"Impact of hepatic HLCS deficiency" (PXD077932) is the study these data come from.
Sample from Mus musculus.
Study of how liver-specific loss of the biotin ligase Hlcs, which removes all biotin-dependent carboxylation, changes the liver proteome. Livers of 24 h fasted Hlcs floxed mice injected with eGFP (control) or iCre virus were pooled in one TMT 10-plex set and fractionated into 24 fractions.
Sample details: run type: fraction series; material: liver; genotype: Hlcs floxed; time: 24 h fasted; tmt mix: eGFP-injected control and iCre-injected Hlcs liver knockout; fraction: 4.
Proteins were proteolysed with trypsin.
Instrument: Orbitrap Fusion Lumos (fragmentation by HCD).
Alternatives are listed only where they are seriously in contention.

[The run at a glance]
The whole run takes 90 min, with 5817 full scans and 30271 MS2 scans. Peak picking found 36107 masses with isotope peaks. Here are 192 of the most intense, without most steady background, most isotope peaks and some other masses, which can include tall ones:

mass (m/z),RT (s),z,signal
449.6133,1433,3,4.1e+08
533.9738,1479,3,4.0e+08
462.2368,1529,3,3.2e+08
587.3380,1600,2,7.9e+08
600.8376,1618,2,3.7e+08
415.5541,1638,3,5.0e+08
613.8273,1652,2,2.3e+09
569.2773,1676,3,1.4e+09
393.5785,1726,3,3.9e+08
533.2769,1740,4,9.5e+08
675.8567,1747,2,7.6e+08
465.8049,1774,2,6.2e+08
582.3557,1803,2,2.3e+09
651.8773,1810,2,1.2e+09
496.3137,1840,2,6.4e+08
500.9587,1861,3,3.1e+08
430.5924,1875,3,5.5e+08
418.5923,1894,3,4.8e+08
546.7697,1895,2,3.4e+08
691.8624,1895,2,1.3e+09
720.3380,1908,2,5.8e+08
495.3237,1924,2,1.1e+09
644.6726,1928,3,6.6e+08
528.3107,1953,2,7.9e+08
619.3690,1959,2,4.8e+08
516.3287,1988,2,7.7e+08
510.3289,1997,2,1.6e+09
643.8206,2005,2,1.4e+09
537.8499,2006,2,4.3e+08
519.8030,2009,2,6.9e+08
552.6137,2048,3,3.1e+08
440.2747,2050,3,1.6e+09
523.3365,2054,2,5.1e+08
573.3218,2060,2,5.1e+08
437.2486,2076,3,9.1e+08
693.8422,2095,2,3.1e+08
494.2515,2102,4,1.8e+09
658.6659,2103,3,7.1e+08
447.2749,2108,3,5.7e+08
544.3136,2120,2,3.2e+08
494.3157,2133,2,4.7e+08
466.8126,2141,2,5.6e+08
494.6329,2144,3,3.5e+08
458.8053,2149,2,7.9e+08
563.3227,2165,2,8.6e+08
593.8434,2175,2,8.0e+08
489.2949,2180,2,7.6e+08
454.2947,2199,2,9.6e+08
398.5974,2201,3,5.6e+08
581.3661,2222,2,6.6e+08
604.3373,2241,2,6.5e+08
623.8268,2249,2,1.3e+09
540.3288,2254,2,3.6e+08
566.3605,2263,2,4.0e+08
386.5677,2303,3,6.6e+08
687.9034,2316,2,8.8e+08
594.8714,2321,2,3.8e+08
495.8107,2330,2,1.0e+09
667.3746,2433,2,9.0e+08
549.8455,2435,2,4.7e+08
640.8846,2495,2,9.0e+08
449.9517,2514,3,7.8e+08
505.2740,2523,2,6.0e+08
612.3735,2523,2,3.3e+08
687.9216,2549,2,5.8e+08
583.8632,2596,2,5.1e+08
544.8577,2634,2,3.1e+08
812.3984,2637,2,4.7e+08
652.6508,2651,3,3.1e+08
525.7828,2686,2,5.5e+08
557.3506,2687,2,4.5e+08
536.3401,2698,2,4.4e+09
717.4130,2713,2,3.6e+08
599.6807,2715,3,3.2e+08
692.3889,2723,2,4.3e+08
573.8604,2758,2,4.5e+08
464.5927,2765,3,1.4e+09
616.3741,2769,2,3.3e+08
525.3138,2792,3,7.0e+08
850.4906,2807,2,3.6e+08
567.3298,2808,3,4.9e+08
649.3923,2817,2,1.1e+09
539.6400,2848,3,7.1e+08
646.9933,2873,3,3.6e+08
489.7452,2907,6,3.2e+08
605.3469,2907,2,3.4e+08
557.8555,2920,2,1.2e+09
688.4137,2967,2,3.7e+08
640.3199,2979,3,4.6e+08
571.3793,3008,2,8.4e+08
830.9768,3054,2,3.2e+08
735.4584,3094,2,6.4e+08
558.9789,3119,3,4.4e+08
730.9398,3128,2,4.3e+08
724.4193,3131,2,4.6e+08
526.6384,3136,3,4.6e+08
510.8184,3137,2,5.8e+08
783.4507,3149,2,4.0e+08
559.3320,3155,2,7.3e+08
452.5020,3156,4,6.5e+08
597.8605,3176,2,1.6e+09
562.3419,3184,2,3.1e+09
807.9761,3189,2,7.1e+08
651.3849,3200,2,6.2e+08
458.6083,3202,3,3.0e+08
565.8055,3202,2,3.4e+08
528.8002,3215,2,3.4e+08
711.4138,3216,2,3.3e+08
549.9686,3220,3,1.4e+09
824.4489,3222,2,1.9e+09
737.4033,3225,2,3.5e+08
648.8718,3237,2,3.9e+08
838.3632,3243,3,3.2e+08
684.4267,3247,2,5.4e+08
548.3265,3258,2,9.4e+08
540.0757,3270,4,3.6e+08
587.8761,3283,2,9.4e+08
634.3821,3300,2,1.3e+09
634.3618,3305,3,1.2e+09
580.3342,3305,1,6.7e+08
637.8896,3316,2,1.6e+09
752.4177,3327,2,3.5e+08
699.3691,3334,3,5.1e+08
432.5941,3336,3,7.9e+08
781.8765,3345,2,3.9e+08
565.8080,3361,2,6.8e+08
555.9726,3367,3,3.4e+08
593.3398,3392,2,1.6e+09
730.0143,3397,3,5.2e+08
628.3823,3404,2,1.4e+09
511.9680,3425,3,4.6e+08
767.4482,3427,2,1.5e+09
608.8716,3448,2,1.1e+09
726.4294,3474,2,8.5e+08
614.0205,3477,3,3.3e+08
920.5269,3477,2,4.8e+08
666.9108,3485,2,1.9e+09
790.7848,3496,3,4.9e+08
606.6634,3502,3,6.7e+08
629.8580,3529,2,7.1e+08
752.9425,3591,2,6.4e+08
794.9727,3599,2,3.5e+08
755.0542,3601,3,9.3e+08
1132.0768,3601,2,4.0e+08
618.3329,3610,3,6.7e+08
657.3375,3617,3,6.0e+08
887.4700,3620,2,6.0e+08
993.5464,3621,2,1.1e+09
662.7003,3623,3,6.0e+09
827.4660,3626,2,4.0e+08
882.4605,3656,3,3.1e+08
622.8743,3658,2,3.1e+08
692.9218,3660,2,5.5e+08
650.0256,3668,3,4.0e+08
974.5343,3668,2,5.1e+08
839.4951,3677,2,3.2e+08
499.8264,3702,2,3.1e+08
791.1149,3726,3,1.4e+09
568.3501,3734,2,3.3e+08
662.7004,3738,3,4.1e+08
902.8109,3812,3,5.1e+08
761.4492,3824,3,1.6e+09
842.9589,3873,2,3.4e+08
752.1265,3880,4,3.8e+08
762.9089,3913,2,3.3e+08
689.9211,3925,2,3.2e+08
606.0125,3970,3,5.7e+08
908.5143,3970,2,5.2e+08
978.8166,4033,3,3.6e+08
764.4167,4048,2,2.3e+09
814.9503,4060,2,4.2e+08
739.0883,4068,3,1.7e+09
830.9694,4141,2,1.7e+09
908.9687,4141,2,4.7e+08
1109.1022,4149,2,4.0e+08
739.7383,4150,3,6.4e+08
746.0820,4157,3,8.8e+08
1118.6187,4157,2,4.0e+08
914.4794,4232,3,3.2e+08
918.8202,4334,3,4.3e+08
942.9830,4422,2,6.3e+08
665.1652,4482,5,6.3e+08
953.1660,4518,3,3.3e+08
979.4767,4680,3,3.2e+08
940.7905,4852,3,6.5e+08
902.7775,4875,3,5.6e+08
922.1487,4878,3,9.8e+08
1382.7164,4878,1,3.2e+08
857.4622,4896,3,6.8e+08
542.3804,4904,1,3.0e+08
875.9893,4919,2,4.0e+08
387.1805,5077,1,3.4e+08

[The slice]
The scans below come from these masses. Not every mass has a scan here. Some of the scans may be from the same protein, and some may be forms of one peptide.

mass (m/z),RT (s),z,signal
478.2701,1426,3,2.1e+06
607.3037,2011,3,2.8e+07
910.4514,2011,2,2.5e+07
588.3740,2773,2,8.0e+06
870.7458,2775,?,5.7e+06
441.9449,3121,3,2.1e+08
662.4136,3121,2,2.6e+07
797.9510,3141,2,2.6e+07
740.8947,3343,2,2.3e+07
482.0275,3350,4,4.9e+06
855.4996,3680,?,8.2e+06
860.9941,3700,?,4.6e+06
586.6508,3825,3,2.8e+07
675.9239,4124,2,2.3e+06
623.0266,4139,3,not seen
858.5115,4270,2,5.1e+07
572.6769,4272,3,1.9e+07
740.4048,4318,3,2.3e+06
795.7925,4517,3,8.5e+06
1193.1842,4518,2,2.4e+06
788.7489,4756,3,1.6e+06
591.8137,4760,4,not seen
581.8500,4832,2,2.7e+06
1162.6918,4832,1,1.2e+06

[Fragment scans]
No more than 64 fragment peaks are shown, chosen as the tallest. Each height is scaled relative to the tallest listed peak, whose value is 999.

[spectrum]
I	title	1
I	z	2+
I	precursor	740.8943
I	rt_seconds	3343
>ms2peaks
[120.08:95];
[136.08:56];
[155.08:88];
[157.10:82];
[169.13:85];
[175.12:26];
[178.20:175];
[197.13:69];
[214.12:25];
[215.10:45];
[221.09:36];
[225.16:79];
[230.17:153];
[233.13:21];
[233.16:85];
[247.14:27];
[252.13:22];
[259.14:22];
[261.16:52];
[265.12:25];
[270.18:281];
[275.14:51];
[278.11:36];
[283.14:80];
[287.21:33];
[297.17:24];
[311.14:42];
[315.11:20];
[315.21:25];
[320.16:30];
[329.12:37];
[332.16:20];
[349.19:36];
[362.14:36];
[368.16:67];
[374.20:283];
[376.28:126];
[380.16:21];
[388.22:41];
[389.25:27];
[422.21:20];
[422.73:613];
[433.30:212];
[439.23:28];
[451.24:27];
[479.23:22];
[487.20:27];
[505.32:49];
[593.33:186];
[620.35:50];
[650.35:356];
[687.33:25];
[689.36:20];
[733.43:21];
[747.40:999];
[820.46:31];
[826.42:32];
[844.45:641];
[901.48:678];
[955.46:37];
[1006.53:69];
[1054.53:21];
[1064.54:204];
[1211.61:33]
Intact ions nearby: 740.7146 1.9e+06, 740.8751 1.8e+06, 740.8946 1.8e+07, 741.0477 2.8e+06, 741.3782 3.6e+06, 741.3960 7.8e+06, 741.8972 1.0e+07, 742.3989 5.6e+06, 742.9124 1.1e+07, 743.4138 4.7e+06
Possible peptides:
1. GVLFYGPPGC[Carbamidomethyl]GK[TMT6plex] (99%)
From: Transitional endoplasmic reticulum ATPase (Vcp, Q01853)
Assignments: 747.40: y5 | 901.48: y7 | 844.45: y6 | 422.73: y6(2+) | 650.35: y4 | 270.18: b3 | 433.30: y2 | 1064.54: y8 | 593.33: y3 | 230.17: cleaved tag | 376.28: y1 | 120.08: immonium F | 155.08: internal GP | 233.16: internal LF-CO | 157.10: b2 | 283.14: internal FY-CO | 368.16: internal FYG | 136.08: immonium Y | 261.16: internal LF | 311.14: internal FY | 221.09: internal YG | 1211.61: y9 | 451.24: y7(2+) | 252.13: internal GPP | 315.11: internal PGC[Carbamidomethyl]

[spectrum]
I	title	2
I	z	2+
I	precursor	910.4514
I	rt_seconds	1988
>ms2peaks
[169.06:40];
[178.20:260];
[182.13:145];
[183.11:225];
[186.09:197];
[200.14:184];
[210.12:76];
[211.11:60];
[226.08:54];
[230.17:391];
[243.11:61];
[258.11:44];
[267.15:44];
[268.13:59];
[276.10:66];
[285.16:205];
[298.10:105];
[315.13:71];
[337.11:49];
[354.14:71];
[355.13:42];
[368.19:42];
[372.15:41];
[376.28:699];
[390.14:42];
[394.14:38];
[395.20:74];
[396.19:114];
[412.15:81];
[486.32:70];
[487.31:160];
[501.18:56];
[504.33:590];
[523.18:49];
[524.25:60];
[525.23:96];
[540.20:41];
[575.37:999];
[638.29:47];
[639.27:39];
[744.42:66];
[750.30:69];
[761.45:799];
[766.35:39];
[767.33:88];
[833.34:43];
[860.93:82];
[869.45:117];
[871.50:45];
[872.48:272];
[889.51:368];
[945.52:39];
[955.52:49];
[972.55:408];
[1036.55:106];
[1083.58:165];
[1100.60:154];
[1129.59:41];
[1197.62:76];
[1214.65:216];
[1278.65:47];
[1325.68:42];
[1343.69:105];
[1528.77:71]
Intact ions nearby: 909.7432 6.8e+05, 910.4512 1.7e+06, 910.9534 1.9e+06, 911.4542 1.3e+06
Possible peptides:
1. QVGQENQM[Oxidation]QWAQK[TMT6plex] (99%)
From: Maleylacetoacetate isomerase (Gstz1, Q9WVL0)
Assignments: 575.37: y3 | 761.45: y4 | 376.28: y1 | 504.33: y2 | 972.55: y6-CH4SO | 230.17: cleaved tag | 889.51: y5 | 872.48: y5-NH3 | 1214.65: y8-CH4SO | 285.16: b3 | 186.09: internal GQ | 200.14: a2 | 487.31: y2-NH3 | 1100.60: y7-CH4SO | 396.19: b4-NH3 | 1036.55: y6 | 1343.69: y9-CH4SO | 525.23: b5-NH3 | 767.33: b7-NH3 | 210.12: b2-H2O | 395.20: b4-H2O | 315.13: internal GQE | 1528.77: y11-CH4SO | 354.14: internal QEN-H2O | 486.32: y2-H2O | 276.10: internal QM[Oxidation] | 744.42: y4-NH3 | 243.11: internal NQ | 211.11: b2-NH3 | 524.25: b5-H2O | 268.13: b3-NH3 | 638.29: b6-H2O | 1278.65: y8 | 258.11: internal QE | 267.15: b3-H2O | 390.14: internal NQM[Oxidation] | 372.15: internal QEN | 766.35: b7-H2O | 639.27: b6-NH3

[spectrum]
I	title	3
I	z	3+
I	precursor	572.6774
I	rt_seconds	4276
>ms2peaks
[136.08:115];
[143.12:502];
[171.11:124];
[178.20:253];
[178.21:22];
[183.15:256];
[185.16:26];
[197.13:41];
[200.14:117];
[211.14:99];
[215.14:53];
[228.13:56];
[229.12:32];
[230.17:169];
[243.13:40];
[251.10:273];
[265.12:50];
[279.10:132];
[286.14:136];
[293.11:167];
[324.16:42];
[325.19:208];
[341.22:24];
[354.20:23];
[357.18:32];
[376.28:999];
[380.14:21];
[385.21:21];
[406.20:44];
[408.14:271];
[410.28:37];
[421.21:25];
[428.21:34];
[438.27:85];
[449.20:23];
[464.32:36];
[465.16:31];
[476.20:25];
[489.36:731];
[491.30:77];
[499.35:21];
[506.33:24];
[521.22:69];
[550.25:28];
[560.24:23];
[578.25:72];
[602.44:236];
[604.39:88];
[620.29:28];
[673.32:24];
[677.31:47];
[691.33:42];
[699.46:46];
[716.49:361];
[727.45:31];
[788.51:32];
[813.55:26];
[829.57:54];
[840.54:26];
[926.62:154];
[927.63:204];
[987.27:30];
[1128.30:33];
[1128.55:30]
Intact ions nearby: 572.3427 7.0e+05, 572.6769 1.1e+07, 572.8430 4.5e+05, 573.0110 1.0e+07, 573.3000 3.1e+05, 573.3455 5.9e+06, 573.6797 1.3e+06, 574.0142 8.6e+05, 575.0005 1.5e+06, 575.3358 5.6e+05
Possible peptides:
1. GIDYEIVPINLIK[TMT6plex] (99%)
From: Maleylacetoacetate isomerase (Gstz1, Q9WVL0)
Assignments: 376.28: y1 | 489.36: y2 | 143.12: a2 | 716.49: y4 | 251.10: internal DY-CO | 408.14: internal DYE | 183.15: internal PI-CO | 602.44: y3 | 325.19: internal PIN | 230.17: cleaved tag | 293.11: internal YE | 926.62: y6 | 286.14: b3 | 279.10: internal DY | 171.11: b2 | 200.14: internal IN-CO | 136.08: immonium Y | 211.14: internal PI | 438.27: internal PINL | 578.25: b5 | 521.22: internal IDYE | 228.13: internal IN | 829.57: y5 | 215.14: internal EI-CO | 265.12: internal YE-CO | 699.46: y4-NH3 | 406.20: internal YEI | 691.33: b6 | 197.13: internal VP | 243.13: internal EI | 229.12: internal ID | 550.25: a5 | 421.21: a4 | 341.22: internal INL | 673.32: b6-H2O | 449.20: b4 | 560.24: b5-H2O

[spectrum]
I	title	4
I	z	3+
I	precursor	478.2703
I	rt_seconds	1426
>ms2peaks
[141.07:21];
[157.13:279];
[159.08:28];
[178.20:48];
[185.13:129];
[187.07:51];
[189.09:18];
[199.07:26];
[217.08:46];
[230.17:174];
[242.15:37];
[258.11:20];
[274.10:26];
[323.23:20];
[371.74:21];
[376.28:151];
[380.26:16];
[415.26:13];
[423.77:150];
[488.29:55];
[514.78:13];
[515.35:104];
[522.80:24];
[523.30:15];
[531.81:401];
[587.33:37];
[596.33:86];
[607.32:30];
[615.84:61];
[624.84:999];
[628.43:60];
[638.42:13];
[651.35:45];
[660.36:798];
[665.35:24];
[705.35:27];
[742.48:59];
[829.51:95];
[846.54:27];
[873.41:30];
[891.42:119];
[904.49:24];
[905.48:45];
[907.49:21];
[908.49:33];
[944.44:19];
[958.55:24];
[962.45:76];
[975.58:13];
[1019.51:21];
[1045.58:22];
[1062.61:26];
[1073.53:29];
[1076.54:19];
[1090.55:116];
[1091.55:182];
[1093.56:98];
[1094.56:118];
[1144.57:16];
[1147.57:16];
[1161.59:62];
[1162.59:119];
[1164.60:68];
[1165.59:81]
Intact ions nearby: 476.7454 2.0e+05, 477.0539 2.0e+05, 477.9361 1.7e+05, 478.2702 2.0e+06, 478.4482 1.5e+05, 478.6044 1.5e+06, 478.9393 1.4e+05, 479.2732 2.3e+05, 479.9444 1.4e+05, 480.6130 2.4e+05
Possible peptides:
1. LAGESESNLRK[TMT6plex] (99%)
From: Transitional endoplasmic reticulum ATPase (Vcp, Q01853)
Assignments: 624.84: y9(2+) | 660.36: y10(2+) | 531.81: y7(2+) | 157.13: a2 | 230.17: cleaved tag | 376.28: y1 | 423.77: y5(2+) | 185.13: b2 | 515.35: y2-NH3 | 829.51: y5-NH3 | 596.33: y8(2+) | 615.84: y9-H2O(2+) | 628.43: y3-NH3 | 742.48: y4-NH3 | 488.29: y6(2+) | 187.07: internal GE | 217.08: internal ES | 651.35: y10-H2O(2+) | 587.33: y8-H2O(2+) | 242.15: b3 | 159.08: internal GE-CO | 846.54: y5 | 1062.61: y7 | 199.07: internal ES-H2O | 274.10: internal GES | 522.80: y7-H2O(2+) | 958.55: y6-NH3 | 1045.58: y7-NH3 | 371.74: y4-NH3(2+) | 323.23: y3(2+) | 258.11: internal AGE | 189.09: internal ES-CO | 380.26: y4(2+) | 523.30: y7-NH3(2+) | 975.58: y6 | 415.26: y5-NH3(2+)

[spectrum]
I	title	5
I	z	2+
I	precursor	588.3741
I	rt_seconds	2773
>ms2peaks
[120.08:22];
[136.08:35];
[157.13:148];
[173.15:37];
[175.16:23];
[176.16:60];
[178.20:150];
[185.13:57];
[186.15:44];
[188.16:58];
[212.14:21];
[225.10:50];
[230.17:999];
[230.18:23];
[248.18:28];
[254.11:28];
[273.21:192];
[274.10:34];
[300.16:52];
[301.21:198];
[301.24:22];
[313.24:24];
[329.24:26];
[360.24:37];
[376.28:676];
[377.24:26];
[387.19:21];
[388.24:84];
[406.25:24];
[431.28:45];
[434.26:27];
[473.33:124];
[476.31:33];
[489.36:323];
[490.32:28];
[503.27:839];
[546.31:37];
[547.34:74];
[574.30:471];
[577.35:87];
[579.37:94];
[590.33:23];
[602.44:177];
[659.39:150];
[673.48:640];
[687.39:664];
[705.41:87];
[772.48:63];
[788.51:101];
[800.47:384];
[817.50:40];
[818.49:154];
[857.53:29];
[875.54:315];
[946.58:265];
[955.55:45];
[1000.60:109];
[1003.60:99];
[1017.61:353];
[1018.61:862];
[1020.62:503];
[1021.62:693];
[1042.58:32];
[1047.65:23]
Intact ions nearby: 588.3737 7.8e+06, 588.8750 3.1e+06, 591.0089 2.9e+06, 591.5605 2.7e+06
Possible peptides:
1. [TMT6plex]-ASDALLK[TMT6plex] (99%)
From: B-cell receptor-associated protein 29 (Bcap29, Q61334)
Assignments: 230.17: cleaved tag | 503.27: b3 | 376.28: y1 | 687.39: b5 | 673.48: y4 | 574.30: b4 | 800.47: b6 | 489.36: y2 | 875.54: y6 | 301.21: b1 | 273.21: a1 | 602.44: y3 | 659.39: a5 | 157.13: internal AL-CO | 788.51: y5 | 579.37: parent-H2O(2+) | 388.24: b2 | 772.48: a6 | 185.13: internal AL | 300.16: internal DAL | 360.24: a2 | 546.31: a4 | 274.10: internal SDA | 857.53: y6-H2O | 387.19: internal SDAL

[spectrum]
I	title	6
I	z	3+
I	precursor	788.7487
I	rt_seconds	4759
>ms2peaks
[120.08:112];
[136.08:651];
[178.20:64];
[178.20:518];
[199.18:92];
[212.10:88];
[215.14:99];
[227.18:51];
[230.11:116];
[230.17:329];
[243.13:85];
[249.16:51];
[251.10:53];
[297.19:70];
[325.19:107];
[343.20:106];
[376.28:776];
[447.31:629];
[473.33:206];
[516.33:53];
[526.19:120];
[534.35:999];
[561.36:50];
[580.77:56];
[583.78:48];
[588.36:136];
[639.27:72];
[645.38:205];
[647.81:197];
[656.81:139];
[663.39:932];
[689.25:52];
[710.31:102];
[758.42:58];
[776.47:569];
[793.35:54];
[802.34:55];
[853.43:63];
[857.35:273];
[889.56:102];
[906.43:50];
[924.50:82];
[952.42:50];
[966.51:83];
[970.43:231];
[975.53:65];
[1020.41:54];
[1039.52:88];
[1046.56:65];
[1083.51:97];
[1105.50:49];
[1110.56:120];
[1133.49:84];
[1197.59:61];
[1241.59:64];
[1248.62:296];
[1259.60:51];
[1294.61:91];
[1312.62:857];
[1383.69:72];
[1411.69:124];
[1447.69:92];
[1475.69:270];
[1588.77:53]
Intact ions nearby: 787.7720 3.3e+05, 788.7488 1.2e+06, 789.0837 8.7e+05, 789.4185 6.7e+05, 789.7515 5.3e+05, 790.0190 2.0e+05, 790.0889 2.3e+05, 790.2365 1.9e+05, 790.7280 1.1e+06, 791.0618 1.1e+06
Possible peptides:
1. AGTLIM[Oxidation]ALHDASDYLLESAK[TMT6plex] (98%)
From: Ceramide synthase 2 (Cers2, Q924Z4)
Assignments: 534.35: y3 | 663.39: y4 | 1312.62: b13 | 376.28: y1 | 136.08: immonium Y | 447.31: y2 | 776.47: y5 | 230.17: cleaved tag | 1248.62: b13-CH4SO | 1475.69: b14 | 645.38: y4-H2O | 647.81: b13-H2O(2+) | 656.81: b13(2+) | 1411.69: b14-CH4SO | 1110.56: b11 | 230.11: b3 | 325.19: b4-H2O | 343.20: b4 | 889.56: y6 | 215.14: internal TL | 199.18: internal LI-CO | 1447.69: a14 | 1294.61: b13-H2O | 212.10: b3-H2O | 1039.52: b10 | 243.13: internal LE | 924.50: b9 | 1046.56: b11-CH4SO | 975.53: b10-CH4SO | 1197.59: b12 | 1588.77: b15 | 516.33: y3-H2O | 227.18: internal LI

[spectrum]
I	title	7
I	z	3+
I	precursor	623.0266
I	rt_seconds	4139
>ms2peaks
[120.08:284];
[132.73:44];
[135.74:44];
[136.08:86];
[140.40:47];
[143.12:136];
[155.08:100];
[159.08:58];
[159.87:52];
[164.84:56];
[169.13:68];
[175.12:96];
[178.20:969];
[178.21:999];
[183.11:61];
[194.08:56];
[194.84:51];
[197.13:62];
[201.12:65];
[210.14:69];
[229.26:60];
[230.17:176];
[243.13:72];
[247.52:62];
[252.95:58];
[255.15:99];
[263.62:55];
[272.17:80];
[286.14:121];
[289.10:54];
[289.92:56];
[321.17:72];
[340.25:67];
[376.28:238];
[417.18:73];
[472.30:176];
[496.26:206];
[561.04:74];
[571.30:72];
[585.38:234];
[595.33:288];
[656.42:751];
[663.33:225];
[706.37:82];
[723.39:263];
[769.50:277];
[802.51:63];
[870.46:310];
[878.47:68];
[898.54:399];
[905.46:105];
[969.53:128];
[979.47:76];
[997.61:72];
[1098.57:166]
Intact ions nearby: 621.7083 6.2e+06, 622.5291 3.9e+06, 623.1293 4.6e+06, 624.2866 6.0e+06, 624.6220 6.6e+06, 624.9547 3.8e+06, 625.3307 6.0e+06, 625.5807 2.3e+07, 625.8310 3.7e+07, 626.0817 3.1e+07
Possible peptides:
1. [TMT6plex]-ELLALEVFQVSHPR (99%)
From: Maleylacetoacetate isomerase (Gstz1, Q9WVL0)
Assignments: 656.42: b4 | 898.54: b6 | 870.46: y7 | 595.33: y5 | 120.08: immonium F | 769.50: b5 | 723.39: y6 | 585.38: b3 | 496.26: y4 | 472.30: b2 | 230.17: cleaved tag | 1098.57: y9 | 969.53: y8 | 255.15: y2-NH3 | 175.12: y1 | 706.37: y6-NH3 | 272.17: y2 | 997.61: b7 | 243.13: internal LE

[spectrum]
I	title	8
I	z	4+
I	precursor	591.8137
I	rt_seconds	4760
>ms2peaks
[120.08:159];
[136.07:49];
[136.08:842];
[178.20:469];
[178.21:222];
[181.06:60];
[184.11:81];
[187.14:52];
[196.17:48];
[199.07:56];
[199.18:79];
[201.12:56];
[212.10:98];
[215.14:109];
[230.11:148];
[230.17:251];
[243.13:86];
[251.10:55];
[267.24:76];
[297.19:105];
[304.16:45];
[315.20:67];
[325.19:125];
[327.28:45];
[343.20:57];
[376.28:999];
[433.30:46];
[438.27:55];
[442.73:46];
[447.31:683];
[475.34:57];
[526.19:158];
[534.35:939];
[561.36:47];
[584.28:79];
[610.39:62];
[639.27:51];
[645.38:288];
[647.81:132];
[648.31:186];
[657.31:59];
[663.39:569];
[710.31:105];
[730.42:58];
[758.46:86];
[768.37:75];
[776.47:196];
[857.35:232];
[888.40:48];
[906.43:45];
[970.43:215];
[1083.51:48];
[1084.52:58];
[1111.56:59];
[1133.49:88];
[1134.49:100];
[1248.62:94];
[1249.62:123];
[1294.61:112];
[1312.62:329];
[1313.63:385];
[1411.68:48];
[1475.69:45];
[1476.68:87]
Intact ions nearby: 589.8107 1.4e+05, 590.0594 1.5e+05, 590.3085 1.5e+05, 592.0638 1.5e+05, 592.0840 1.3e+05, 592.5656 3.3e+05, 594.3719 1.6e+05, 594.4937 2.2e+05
Same neutral mass as scan 6, at another charge and at about the same time. Shared peaks include that scan's b4, b13, b14, y1, y2, y3, y4 and y5.
Possible peptides:
1. AGTLIM[Oxidation]ALHDASDYLLESAK[TMT6plex] (85%)
From: Ceramide synthase 2 (Cers2, Q924Z4)
Assignments: 376.28: y1 | 534.35: y3 | 136.08: immonium Y | 447.31: y2 | 663.39: y4 | 1313.63: b13 isotope | 1312.62: b13 | 645.38: y4-H2O | 230.17: cleaved tag | 776.47: y5 | 648.31: b13-H2O(2+) isotope | 230.11: b3 | 647.81: b13-H2O(2+) | 325.19: b4-H2O | 1249.62: b13-CH4SO isotope | 1294.61: b13-H2O | 215.14: internal TL | 212.10: b3-H2O | 1248.62: b13-CH4SO | 243.13: internal LE | 758.46: y5-H2O | 315.20: a4 | 343.20: b4 | 438.27: b5-H2O | 187.14: internal TL-CO | 1411.68: b14-CH4SO | 1475.69: b14

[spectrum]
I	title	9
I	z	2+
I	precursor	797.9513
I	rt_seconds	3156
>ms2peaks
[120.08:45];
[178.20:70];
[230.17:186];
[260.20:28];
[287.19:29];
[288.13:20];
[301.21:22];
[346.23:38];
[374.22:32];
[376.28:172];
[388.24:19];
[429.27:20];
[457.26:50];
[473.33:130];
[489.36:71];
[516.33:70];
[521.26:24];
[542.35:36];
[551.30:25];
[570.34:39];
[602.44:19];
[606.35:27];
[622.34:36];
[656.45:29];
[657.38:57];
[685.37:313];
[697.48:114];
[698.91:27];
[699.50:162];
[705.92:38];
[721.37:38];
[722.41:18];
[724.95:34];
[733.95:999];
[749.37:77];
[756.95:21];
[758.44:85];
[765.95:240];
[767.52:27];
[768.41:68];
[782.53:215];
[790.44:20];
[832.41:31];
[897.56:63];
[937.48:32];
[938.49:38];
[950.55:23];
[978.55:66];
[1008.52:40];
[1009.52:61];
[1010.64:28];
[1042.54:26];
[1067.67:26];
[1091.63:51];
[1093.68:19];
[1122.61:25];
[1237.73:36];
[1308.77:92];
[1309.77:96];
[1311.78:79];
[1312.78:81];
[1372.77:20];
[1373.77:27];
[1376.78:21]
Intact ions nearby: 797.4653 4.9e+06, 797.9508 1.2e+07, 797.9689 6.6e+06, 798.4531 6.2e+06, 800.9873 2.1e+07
Possible peptides:
1. [TMT6plex]-GSM[Oxidation]IDM[Oxidation]PLLK[TMT6plex] (90%)
From: Citramalyl-CoA lyase, mitochondrial (Clybl, Q8R4N0)
Assignments: 685.37: b5-CH4SO | 765.95: parent-CH4SO(2+) | 782.53: y5-CH4SO | 230.17: cleaved tag | 376.28: y1 | 699.50: y4 | 749.37: b5 | 489.36: y2 | 897.56: y6-CH4SO | 457.26: b3-CH4SO | 570.34: b4-CH4SO | 721.37: a5 | 346.23: a2 | 374.22: b2 | 832.41: b6-CH4SO | 287.19: b1 | 1010.64: y7-CH4SO | 1042.54: b8-CH4SO | 521.26: b3 | 602.44: y3
Probable second peptide in the scan: [TMT6plex]-ASYAVSEAIPK[TMT6plex] (2+), giving 388.24: b2 | 473.33: y2 | 551.30: b3 | 622.34: b4 | 937.48: b7 | 1008.52: b8

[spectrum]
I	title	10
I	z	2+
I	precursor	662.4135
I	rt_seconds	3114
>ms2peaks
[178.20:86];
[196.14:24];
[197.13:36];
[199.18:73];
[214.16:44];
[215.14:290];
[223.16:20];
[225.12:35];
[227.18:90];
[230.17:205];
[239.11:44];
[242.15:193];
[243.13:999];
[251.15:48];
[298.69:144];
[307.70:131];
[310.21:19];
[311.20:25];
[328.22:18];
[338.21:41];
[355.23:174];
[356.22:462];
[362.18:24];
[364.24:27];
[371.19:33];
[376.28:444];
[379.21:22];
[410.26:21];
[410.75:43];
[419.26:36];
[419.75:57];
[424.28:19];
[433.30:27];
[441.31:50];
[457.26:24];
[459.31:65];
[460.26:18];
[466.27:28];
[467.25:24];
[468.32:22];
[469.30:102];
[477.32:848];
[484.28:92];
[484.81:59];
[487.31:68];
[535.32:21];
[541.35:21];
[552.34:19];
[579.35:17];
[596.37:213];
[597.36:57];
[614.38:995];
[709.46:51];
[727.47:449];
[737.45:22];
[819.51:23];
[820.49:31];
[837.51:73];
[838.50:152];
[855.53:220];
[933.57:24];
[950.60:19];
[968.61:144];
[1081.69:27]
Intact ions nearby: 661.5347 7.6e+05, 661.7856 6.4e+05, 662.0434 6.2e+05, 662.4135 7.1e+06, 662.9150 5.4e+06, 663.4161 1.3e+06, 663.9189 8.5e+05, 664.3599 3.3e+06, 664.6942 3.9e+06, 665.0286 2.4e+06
Possible peptides:
1. LEILQIHTK[TMT6plex] (99%)
From: Transitional endoplasmic reticulum ATPase (Vcp, Q01853)
Assignments: 243.13: b2 | 614.38: y3 | 477.32: y2 | 356.22: b3 | 727.47: y4 | 376.28: y1 | 215.14: a2 | 855.53: y5 | 596.37: y3-H2O | 230.17: cleaved tag | 242.15: internal LQ | 355.23: y4-H2O(2+) | 838.50: y5-NH3 | 968.61: y6 | 469.30: b4 | 484.28: internal EILQ | 227.18: internal IL | 837.51: y5-H2O | 199.18: internal IL-CO | 459.31: y2-H2O | 484.81: y6(2+) | 419.75: y5-NH3(2+) | 597.36: b5 | 709.46: y4-H2O | 441.31: a4 | 251.15: internal IH | 239.11: internal HT | 214.16: internal LQ-CO | 338.21: b3-H2O | 419.26: y5-H2O(2+) | 225.12: b2-H2O | 466.27: b8-NH3(2+) | 364.24: y4(2+) | 1081.69: y7 | 379.21: internal QIH | 468.32: internal ILQI | 541.35: y7(2+) | 223.16: internal IH-CO | 950.60: y6-H2O | 328.22: a3 | 579.35: b5-H2O

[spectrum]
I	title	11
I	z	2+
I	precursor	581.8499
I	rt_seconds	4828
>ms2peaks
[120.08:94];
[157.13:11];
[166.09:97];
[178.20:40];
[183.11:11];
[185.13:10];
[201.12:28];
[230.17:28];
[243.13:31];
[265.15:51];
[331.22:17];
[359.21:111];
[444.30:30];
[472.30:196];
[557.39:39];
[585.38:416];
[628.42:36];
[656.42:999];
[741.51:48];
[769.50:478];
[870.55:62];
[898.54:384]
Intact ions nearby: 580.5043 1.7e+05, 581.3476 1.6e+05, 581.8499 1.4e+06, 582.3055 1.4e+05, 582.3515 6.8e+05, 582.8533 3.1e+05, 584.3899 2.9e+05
Relative to scan 7, the neutral mass is about 704.37 Da lighter. Recurring here: that scan's b2, b3, b4, b5 and b6. Moved by the same mass: scan 7's y7 to 166.09 (y1 here), y8 to 265.15 (y2 here).
Possible peptides:
1. [TMT6plex]-ELLALEVF (99%)
From: Maleylacetoacetate isomerase (Gstz1, Q9WVL0)
Assignments: 656.42: b4 | 769.50: b5 | 585.38: b3 | 898.54: b6 | 472.30: b2 | 359.21: b1 | 166.09: y1 | 120.08: immonium F | 870.55: a6 | 265.15: y2 | 741.51: a5 | 557.39: a3 | 628.42: a4 | 243.13: internal LE | 444.30: a2 | 230.17: cleaved tag | 331.22: a1 | 157.13: internal LA-CO | 185.13: internal LA

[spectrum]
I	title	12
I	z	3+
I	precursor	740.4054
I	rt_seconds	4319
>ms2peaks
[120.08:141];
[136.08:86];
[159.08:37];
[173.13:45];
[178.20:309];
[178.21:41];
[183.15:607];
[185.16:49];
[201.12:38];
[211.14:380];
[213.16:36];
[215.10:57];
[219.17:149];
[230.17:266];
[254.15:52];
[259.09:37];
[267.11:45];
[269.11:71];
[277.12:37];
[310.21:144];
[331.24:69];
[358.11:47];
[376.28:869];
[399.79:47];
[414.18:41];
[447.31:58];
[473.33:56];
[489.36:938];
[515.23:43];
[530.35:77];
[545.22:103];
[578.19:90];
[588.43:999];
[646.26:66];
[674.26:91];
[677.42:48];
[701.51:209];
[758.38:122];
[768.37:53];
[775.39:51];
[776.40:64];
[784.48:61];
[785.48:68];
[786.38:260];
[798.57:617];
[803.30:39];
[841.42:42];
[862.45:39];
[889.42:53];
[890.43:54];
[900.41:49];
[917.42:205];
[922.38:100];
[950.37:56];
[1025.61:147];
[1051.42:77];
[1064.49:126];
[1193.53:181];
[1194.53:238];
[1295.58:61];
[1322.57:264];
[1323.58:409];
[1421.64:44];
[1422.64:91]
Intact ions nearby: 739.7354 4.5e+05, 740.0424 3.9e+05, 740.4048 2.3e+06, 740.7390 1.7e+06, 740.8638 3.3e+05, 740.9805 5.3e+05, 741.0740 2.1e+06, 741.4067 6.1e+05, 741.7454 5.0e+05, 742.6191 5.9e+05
Possible peptides:
1. ASITFEHMFEEVPIVIK[TMT6plex] (99%)
From: Eukaryotic translation initiation factor 3 subunit H (Eif3h, Q91WK2)
Assignments: 588.43: y3 | 489.36: y2 | 376.28: y1 | 798.57: y5 | 183.15: internal PI-CO | 1323.58: b11 isotope | 211.14: internal PI | 230.17: cleaved tag | 1322.57: b11 | 786.38: b7 | 1194.53: b10 isotope | 701.51: y4 | 917.42: b8 | 1193.53: b10 | 310.21: internal VPI | 120.08: immonium F | 1064.49: b9 | 758.38: a7 | 545.22: internal FEHM | 269.11: internal HM | 890.43: a8 isotope | 768.37: b7-H2O | 889.42: a8 | 254.15: b3-H2O | 185.16: internal IV-CO | 399.79: y5(2+) | 173.13: internal SI-CO | 267.11: internal EH | 1421.64: b12 | 515.23: internal TFEH | 414.18: internal FEH | 201.12: internal SI | 159.08: b2 | 259.09: internal EE | 277.12: internal FE | 213.16: internal IV

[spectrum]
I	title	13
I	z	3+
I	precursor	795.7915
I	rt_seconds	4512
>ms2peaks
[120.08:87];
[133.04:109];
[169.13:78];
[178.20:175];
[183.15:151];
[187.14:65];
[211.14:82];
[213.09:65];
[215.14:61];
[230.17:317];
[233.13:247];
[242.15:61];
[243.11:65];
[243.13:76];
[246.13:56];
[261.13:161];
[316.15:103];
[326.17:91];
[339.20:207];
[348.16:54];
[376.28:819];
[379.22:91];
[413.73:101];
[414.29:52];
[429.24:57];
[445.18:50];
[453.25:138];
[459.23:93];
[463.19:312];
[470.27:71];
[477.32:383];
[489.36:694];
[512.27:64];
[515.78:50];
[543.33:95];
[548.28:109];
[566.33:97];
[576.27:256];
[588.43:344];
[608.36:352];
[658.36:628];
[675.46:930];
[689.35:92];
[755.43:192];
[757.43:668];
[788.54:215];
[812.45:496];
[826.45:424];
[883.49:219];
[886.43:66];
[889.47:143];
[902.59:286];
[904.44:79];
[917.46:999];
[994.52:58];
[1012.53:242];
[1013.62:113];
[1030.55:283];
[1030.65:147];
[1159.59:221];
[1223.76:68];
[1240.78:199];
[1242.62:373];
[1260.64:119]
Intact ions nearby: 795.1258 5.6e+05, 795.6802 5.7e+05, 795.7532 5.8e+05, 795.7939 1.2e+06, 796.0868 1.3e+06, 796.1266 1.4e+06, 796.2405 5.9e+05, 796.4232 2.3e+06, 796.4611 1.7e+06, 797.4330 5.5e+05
Possible peptides:
1. M[Oxidation]ISDLIASGIQPLQNLSVLK[TMT6plex] (99%)
From: Maleylacetoacetate isomerase (Gstz1, Q9WVL0)
Assignments: 675.46: y4 | 376.28: y1 | 489.36: y2 | 588.43: y3 | 230.17: cleaved tag | 463.19: b4 | 902.59: y6 | 576.27: b5 | 233.13: a2 | 788.54: y5 | 339.20: internal IQP | 1240.78: y9 | 261.13: b2 | 1030.65: y7 | 453.25: internal PLQN | 1013.62: y7-NH3 | 548.28: a5 | 316.15: internal ISD | 566.33: internal PLQNL | 689.35: b6 | 904.44: b9 | 1223.76: y9-NH3 | 886.43: b9-H2O | 512.27: b5-CH4SO | 429.24: internal ISDL | 348.16: b3 | 445.18: b4-H2O

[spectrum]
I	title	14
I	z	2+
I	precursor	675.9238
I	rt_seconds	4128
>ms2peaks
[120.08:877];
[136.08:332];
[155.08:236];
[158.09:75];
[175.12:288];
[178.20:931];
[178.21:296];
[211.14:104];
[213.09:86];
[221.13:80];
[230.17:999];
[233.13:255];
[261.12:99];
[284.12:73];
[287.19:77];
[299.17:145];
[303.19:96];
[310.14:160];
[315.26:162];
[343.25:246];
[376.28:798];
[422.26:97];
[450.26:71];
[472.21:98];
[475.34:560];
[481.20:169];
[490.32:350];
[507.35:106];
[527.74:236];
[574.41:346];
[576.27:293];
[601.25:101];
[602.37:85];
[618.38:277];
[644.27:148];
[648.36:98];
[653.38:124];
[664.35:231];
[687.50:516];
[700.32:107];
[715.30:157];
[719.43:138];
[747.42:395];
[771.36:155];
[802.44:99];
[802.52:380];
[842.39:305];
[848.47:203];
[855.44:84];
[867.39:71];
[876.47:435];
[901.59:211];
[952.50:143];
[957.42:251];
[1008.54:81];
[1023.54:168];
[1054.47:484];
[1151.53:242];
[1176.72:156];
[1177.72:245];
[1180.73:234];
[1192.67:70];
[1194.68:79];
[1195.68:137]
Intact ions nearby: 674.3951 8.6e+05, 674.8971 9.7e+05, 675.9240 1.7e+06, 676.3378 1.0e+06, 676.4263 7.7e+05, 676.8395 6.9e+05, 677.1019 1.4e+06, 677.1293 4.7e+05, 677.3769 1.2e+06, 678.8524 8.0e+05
Possible peptides: unassigned
Some peaks fit a peptide that may have been co-isolated: [TMT6plex]-LFQEEFPGIPYPPDAAVEC[Carbamidomethyl]HR (4+), giving 175.12: y1 | 472.21: y3 | 490.32: b2 | 601.25: y4 | 618.38: b3 | 700.32: y5 | 747.42: b4 | 771.36: y6 | 842.39: y7 | 876.47: b5 | 957.42: y8 | 1023.54: b6 | 1054.47: y9 | 1151.53: y10

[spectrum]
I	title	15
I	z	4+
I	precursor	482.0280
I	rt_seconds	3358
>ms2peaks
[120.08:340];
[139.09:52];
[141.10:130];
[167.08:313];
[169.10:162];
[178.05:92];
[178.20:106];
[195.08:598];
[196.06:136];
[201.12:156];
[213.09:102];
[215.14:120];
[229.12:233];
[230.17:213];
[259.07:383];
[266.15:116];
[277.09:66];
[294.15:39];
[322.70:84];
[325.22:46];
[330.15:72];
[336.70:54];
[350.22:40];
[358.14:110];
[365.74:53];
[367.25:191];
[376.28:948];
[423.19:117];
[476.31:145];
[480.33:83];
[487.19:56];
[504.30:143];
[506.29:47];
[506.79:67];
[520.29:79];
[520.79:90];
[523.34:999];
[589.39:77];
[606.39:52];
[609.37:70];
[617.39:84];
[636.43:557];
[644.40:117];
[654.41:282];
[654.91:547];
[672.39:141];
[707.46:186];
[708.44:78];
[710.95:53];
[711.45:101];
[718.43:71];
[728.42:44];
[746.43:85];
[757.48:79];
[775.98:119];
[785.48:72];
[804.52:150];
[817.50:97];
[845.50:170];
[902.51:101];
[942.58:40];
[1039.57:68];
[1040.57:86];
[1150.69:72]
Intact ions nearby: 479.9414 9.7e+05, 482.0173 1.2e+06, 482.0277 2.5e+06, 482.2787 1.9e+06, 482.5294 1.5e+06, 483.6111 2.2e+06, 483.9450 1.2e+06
Possible peptides:
1. EM[Oxidation]VELPLRHPALFK[TMT6plex] (99%)
From: Transitional endoplasmic reticulum ATPase (Vcp, Q01853)
Assignments: 523.34: y2 | 376.28: y1 | 636.43: y3 | 259.07: b2-H2O | 120.08: immonium F | 654.41: y9(2+) | 230.17: cleaved tag | 367.25: internal PLR | 707.46: y4 | 804.52: y5 | 504.30: internal PLRH | 672.39: internal PLRHPA | 358.14: b3-H2O | 213.09: b2-CH4SO | 480.33: internal LPLR | 277.09: b2 | 487.19: b4-H2O | 710.95: y10(2+)

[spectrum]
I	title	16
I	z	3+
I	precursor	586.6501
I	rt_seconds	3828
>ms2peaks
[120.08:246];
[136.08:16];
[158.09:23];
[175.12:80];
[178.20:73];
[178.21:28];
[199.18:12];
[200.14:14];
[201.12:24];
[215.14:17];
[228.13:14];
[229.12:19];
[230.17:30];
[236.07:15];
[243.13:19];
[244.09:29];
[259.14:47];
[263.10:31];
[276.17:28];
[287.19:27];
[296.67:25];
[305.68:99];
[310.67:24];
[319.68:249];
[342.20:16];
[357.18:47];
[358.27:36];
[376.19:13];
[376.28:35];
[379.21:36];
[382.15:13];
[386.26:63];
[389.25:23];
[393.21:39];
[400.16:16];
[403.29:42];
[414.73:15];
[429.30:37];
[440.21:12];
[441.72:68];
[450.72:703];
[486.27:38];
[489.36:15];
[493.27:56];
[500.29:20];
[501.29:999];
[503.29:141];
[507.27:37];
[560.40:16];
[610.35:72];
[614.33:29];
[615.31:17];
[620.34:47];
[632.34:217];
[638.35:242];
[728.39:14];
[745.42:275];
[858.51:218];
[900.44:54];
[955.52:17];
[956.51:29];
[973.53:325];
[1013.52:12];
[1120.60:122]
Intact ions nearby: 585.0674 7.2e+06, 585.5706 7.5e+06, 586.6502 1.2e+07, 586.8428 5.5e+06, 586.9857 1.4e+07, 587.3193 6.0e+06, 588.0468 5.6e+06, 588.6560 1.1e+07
Possible peptides:
1. [TMT6plex]-GVDHFDIIENLTR (99%)
From: Kynurenine formamidase (Afmid, Q8K4H1)
Assignments: 501.29: b3 | 450.72: b6(2+) | 973.53: y8 | 745.42: y6 | 319.68: b4(2+) | 120.08: immonium F | 638.35: b4 | 858.51: y7 | 632.34: y5 | 503.29: y4 | 1120.60: y9 | 175.12: y1 | 610.35: a4 | 441.72: b6-H2O(2+) | 386.26: b2 | 900.44: b6 | 620.34: b4-H2O | 357.18: internal IEN | 259.14: y2-NH3 | 393.21: b5(2+) | 486.27: y4-NH3 | 507.27: b7(2+) | 358.27: a2 | 263.10: internal FD | 230.17: cleaved tag | 956.51: y8-NH3 | 614.33: y5-H2O | 244.09: internal EN | 276.17: y2 | 287.19: b1 | 201.12: internal DI-CO | 310.67: b4-H2O(2+) | 158.09: y1-NH3 | 389.25: y3 | 243.13: internal IE | 229.12: internal DI | 615.31: y5-NH3 | 215.14: internal LT | 955.52: y8-H2O | 400.16: internal DHF | 342.20: internal DII | 728.39: y6-NH3 | 228.13: internal NL | 200.14: internal NL-CO | 376.19: internal FDI | 1013.52: b7

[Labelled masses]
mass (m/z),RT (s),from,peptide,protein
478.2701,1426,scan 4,LAGESESNLRK[TMT6plex],Vcp
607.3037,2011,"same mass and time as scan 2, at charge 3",QVGQENQM[Oxidation]QWAQK[TMT6plex],Gstz1
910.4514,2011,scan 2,QVGQENQM[Oxidation]QWAQK[TMT6plex],Gstz1
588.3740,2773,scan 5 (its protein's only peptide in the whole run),[TMT6plex]-ASDALLK[TMT6plex],Bcap29 (rests on one peptide)
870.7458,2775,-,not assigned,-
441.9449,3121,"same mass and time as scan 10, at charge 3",LEILQIHTK[TMT6plex],Vcp
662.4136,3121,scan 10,LEILQIHTK[TMT6plex],Vcp
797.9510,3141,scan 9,[TMT6plex]-GSM[Oxidation]IDM[Oxidation]PLLK[TMT6plex],Clybl
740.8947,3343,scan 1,GVLFYGPPGC[Carbamidomethyl]GK[TMT6plex],Vcp
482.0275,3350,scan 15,EM[Oxidation]VELPLRHPALFK[TMT6plex],Vcp
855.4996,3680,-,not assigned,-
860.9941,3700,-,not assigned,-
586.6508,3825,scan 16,[TMT6plex]-GVDHFDIIENLTR,Afmid
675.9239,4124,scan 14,not assigned,-
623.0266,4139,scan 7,[TMT6plex]-ELLALEVFQVSHPR,Gstz1
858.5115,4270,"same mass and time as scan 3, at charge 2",GIDYEIVPINLIK[TMT6plex],Gstz1
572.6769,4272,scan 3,GIDYEIVPINLIK[TMT6plex],Gstz1
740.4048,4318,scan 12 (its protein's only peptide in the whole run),ASITFEHMFEEVPIVIK[TMT6plex],Eif3h (rests on one peptide)
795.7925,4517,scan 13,M[Oxidation]ISDLIASGIQPLQNLSVLK[TMT6plex],Gstz1
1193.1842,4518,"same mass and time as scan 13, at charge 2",M[Oxidation]ISDLIASGIQPLQNLSVLK[TMT6plex],Gstz1
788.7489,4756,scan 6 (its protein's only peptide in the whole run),AGTLIM[Oxidation]ALHDASDYLLESAK[TMT6plex],Cers2 (rests on one peptide)
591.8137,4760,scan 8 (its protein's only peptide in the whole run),AGTLIM[Oxidation]ALHDASDYLLESAK[TMT6plex],Cers2 (rests on one peptide)
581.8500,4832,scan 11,[TMT6plex]-ELLALEVF,Gstz1
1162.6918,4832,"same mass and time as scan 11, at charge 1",[TMT6plex]-ELLALEVF,Gstz1

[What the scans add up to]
- Scans 1, 4, 10 and 15: 4 peptides of Transitional endoplasmic reticulum ATPase (Vcp, Q01853). These scans cover residues 218-231, 278-288, 378-386 and 513-524 of its 806 residues.
- Scans 2, 3, 7, 11 and 13: 5 peptides of Maleylacetoacetate isomerase (Gstz1, Q9WVL0). These scans cover residues 28-40, 101-133 and 192-205 of its 216 residues.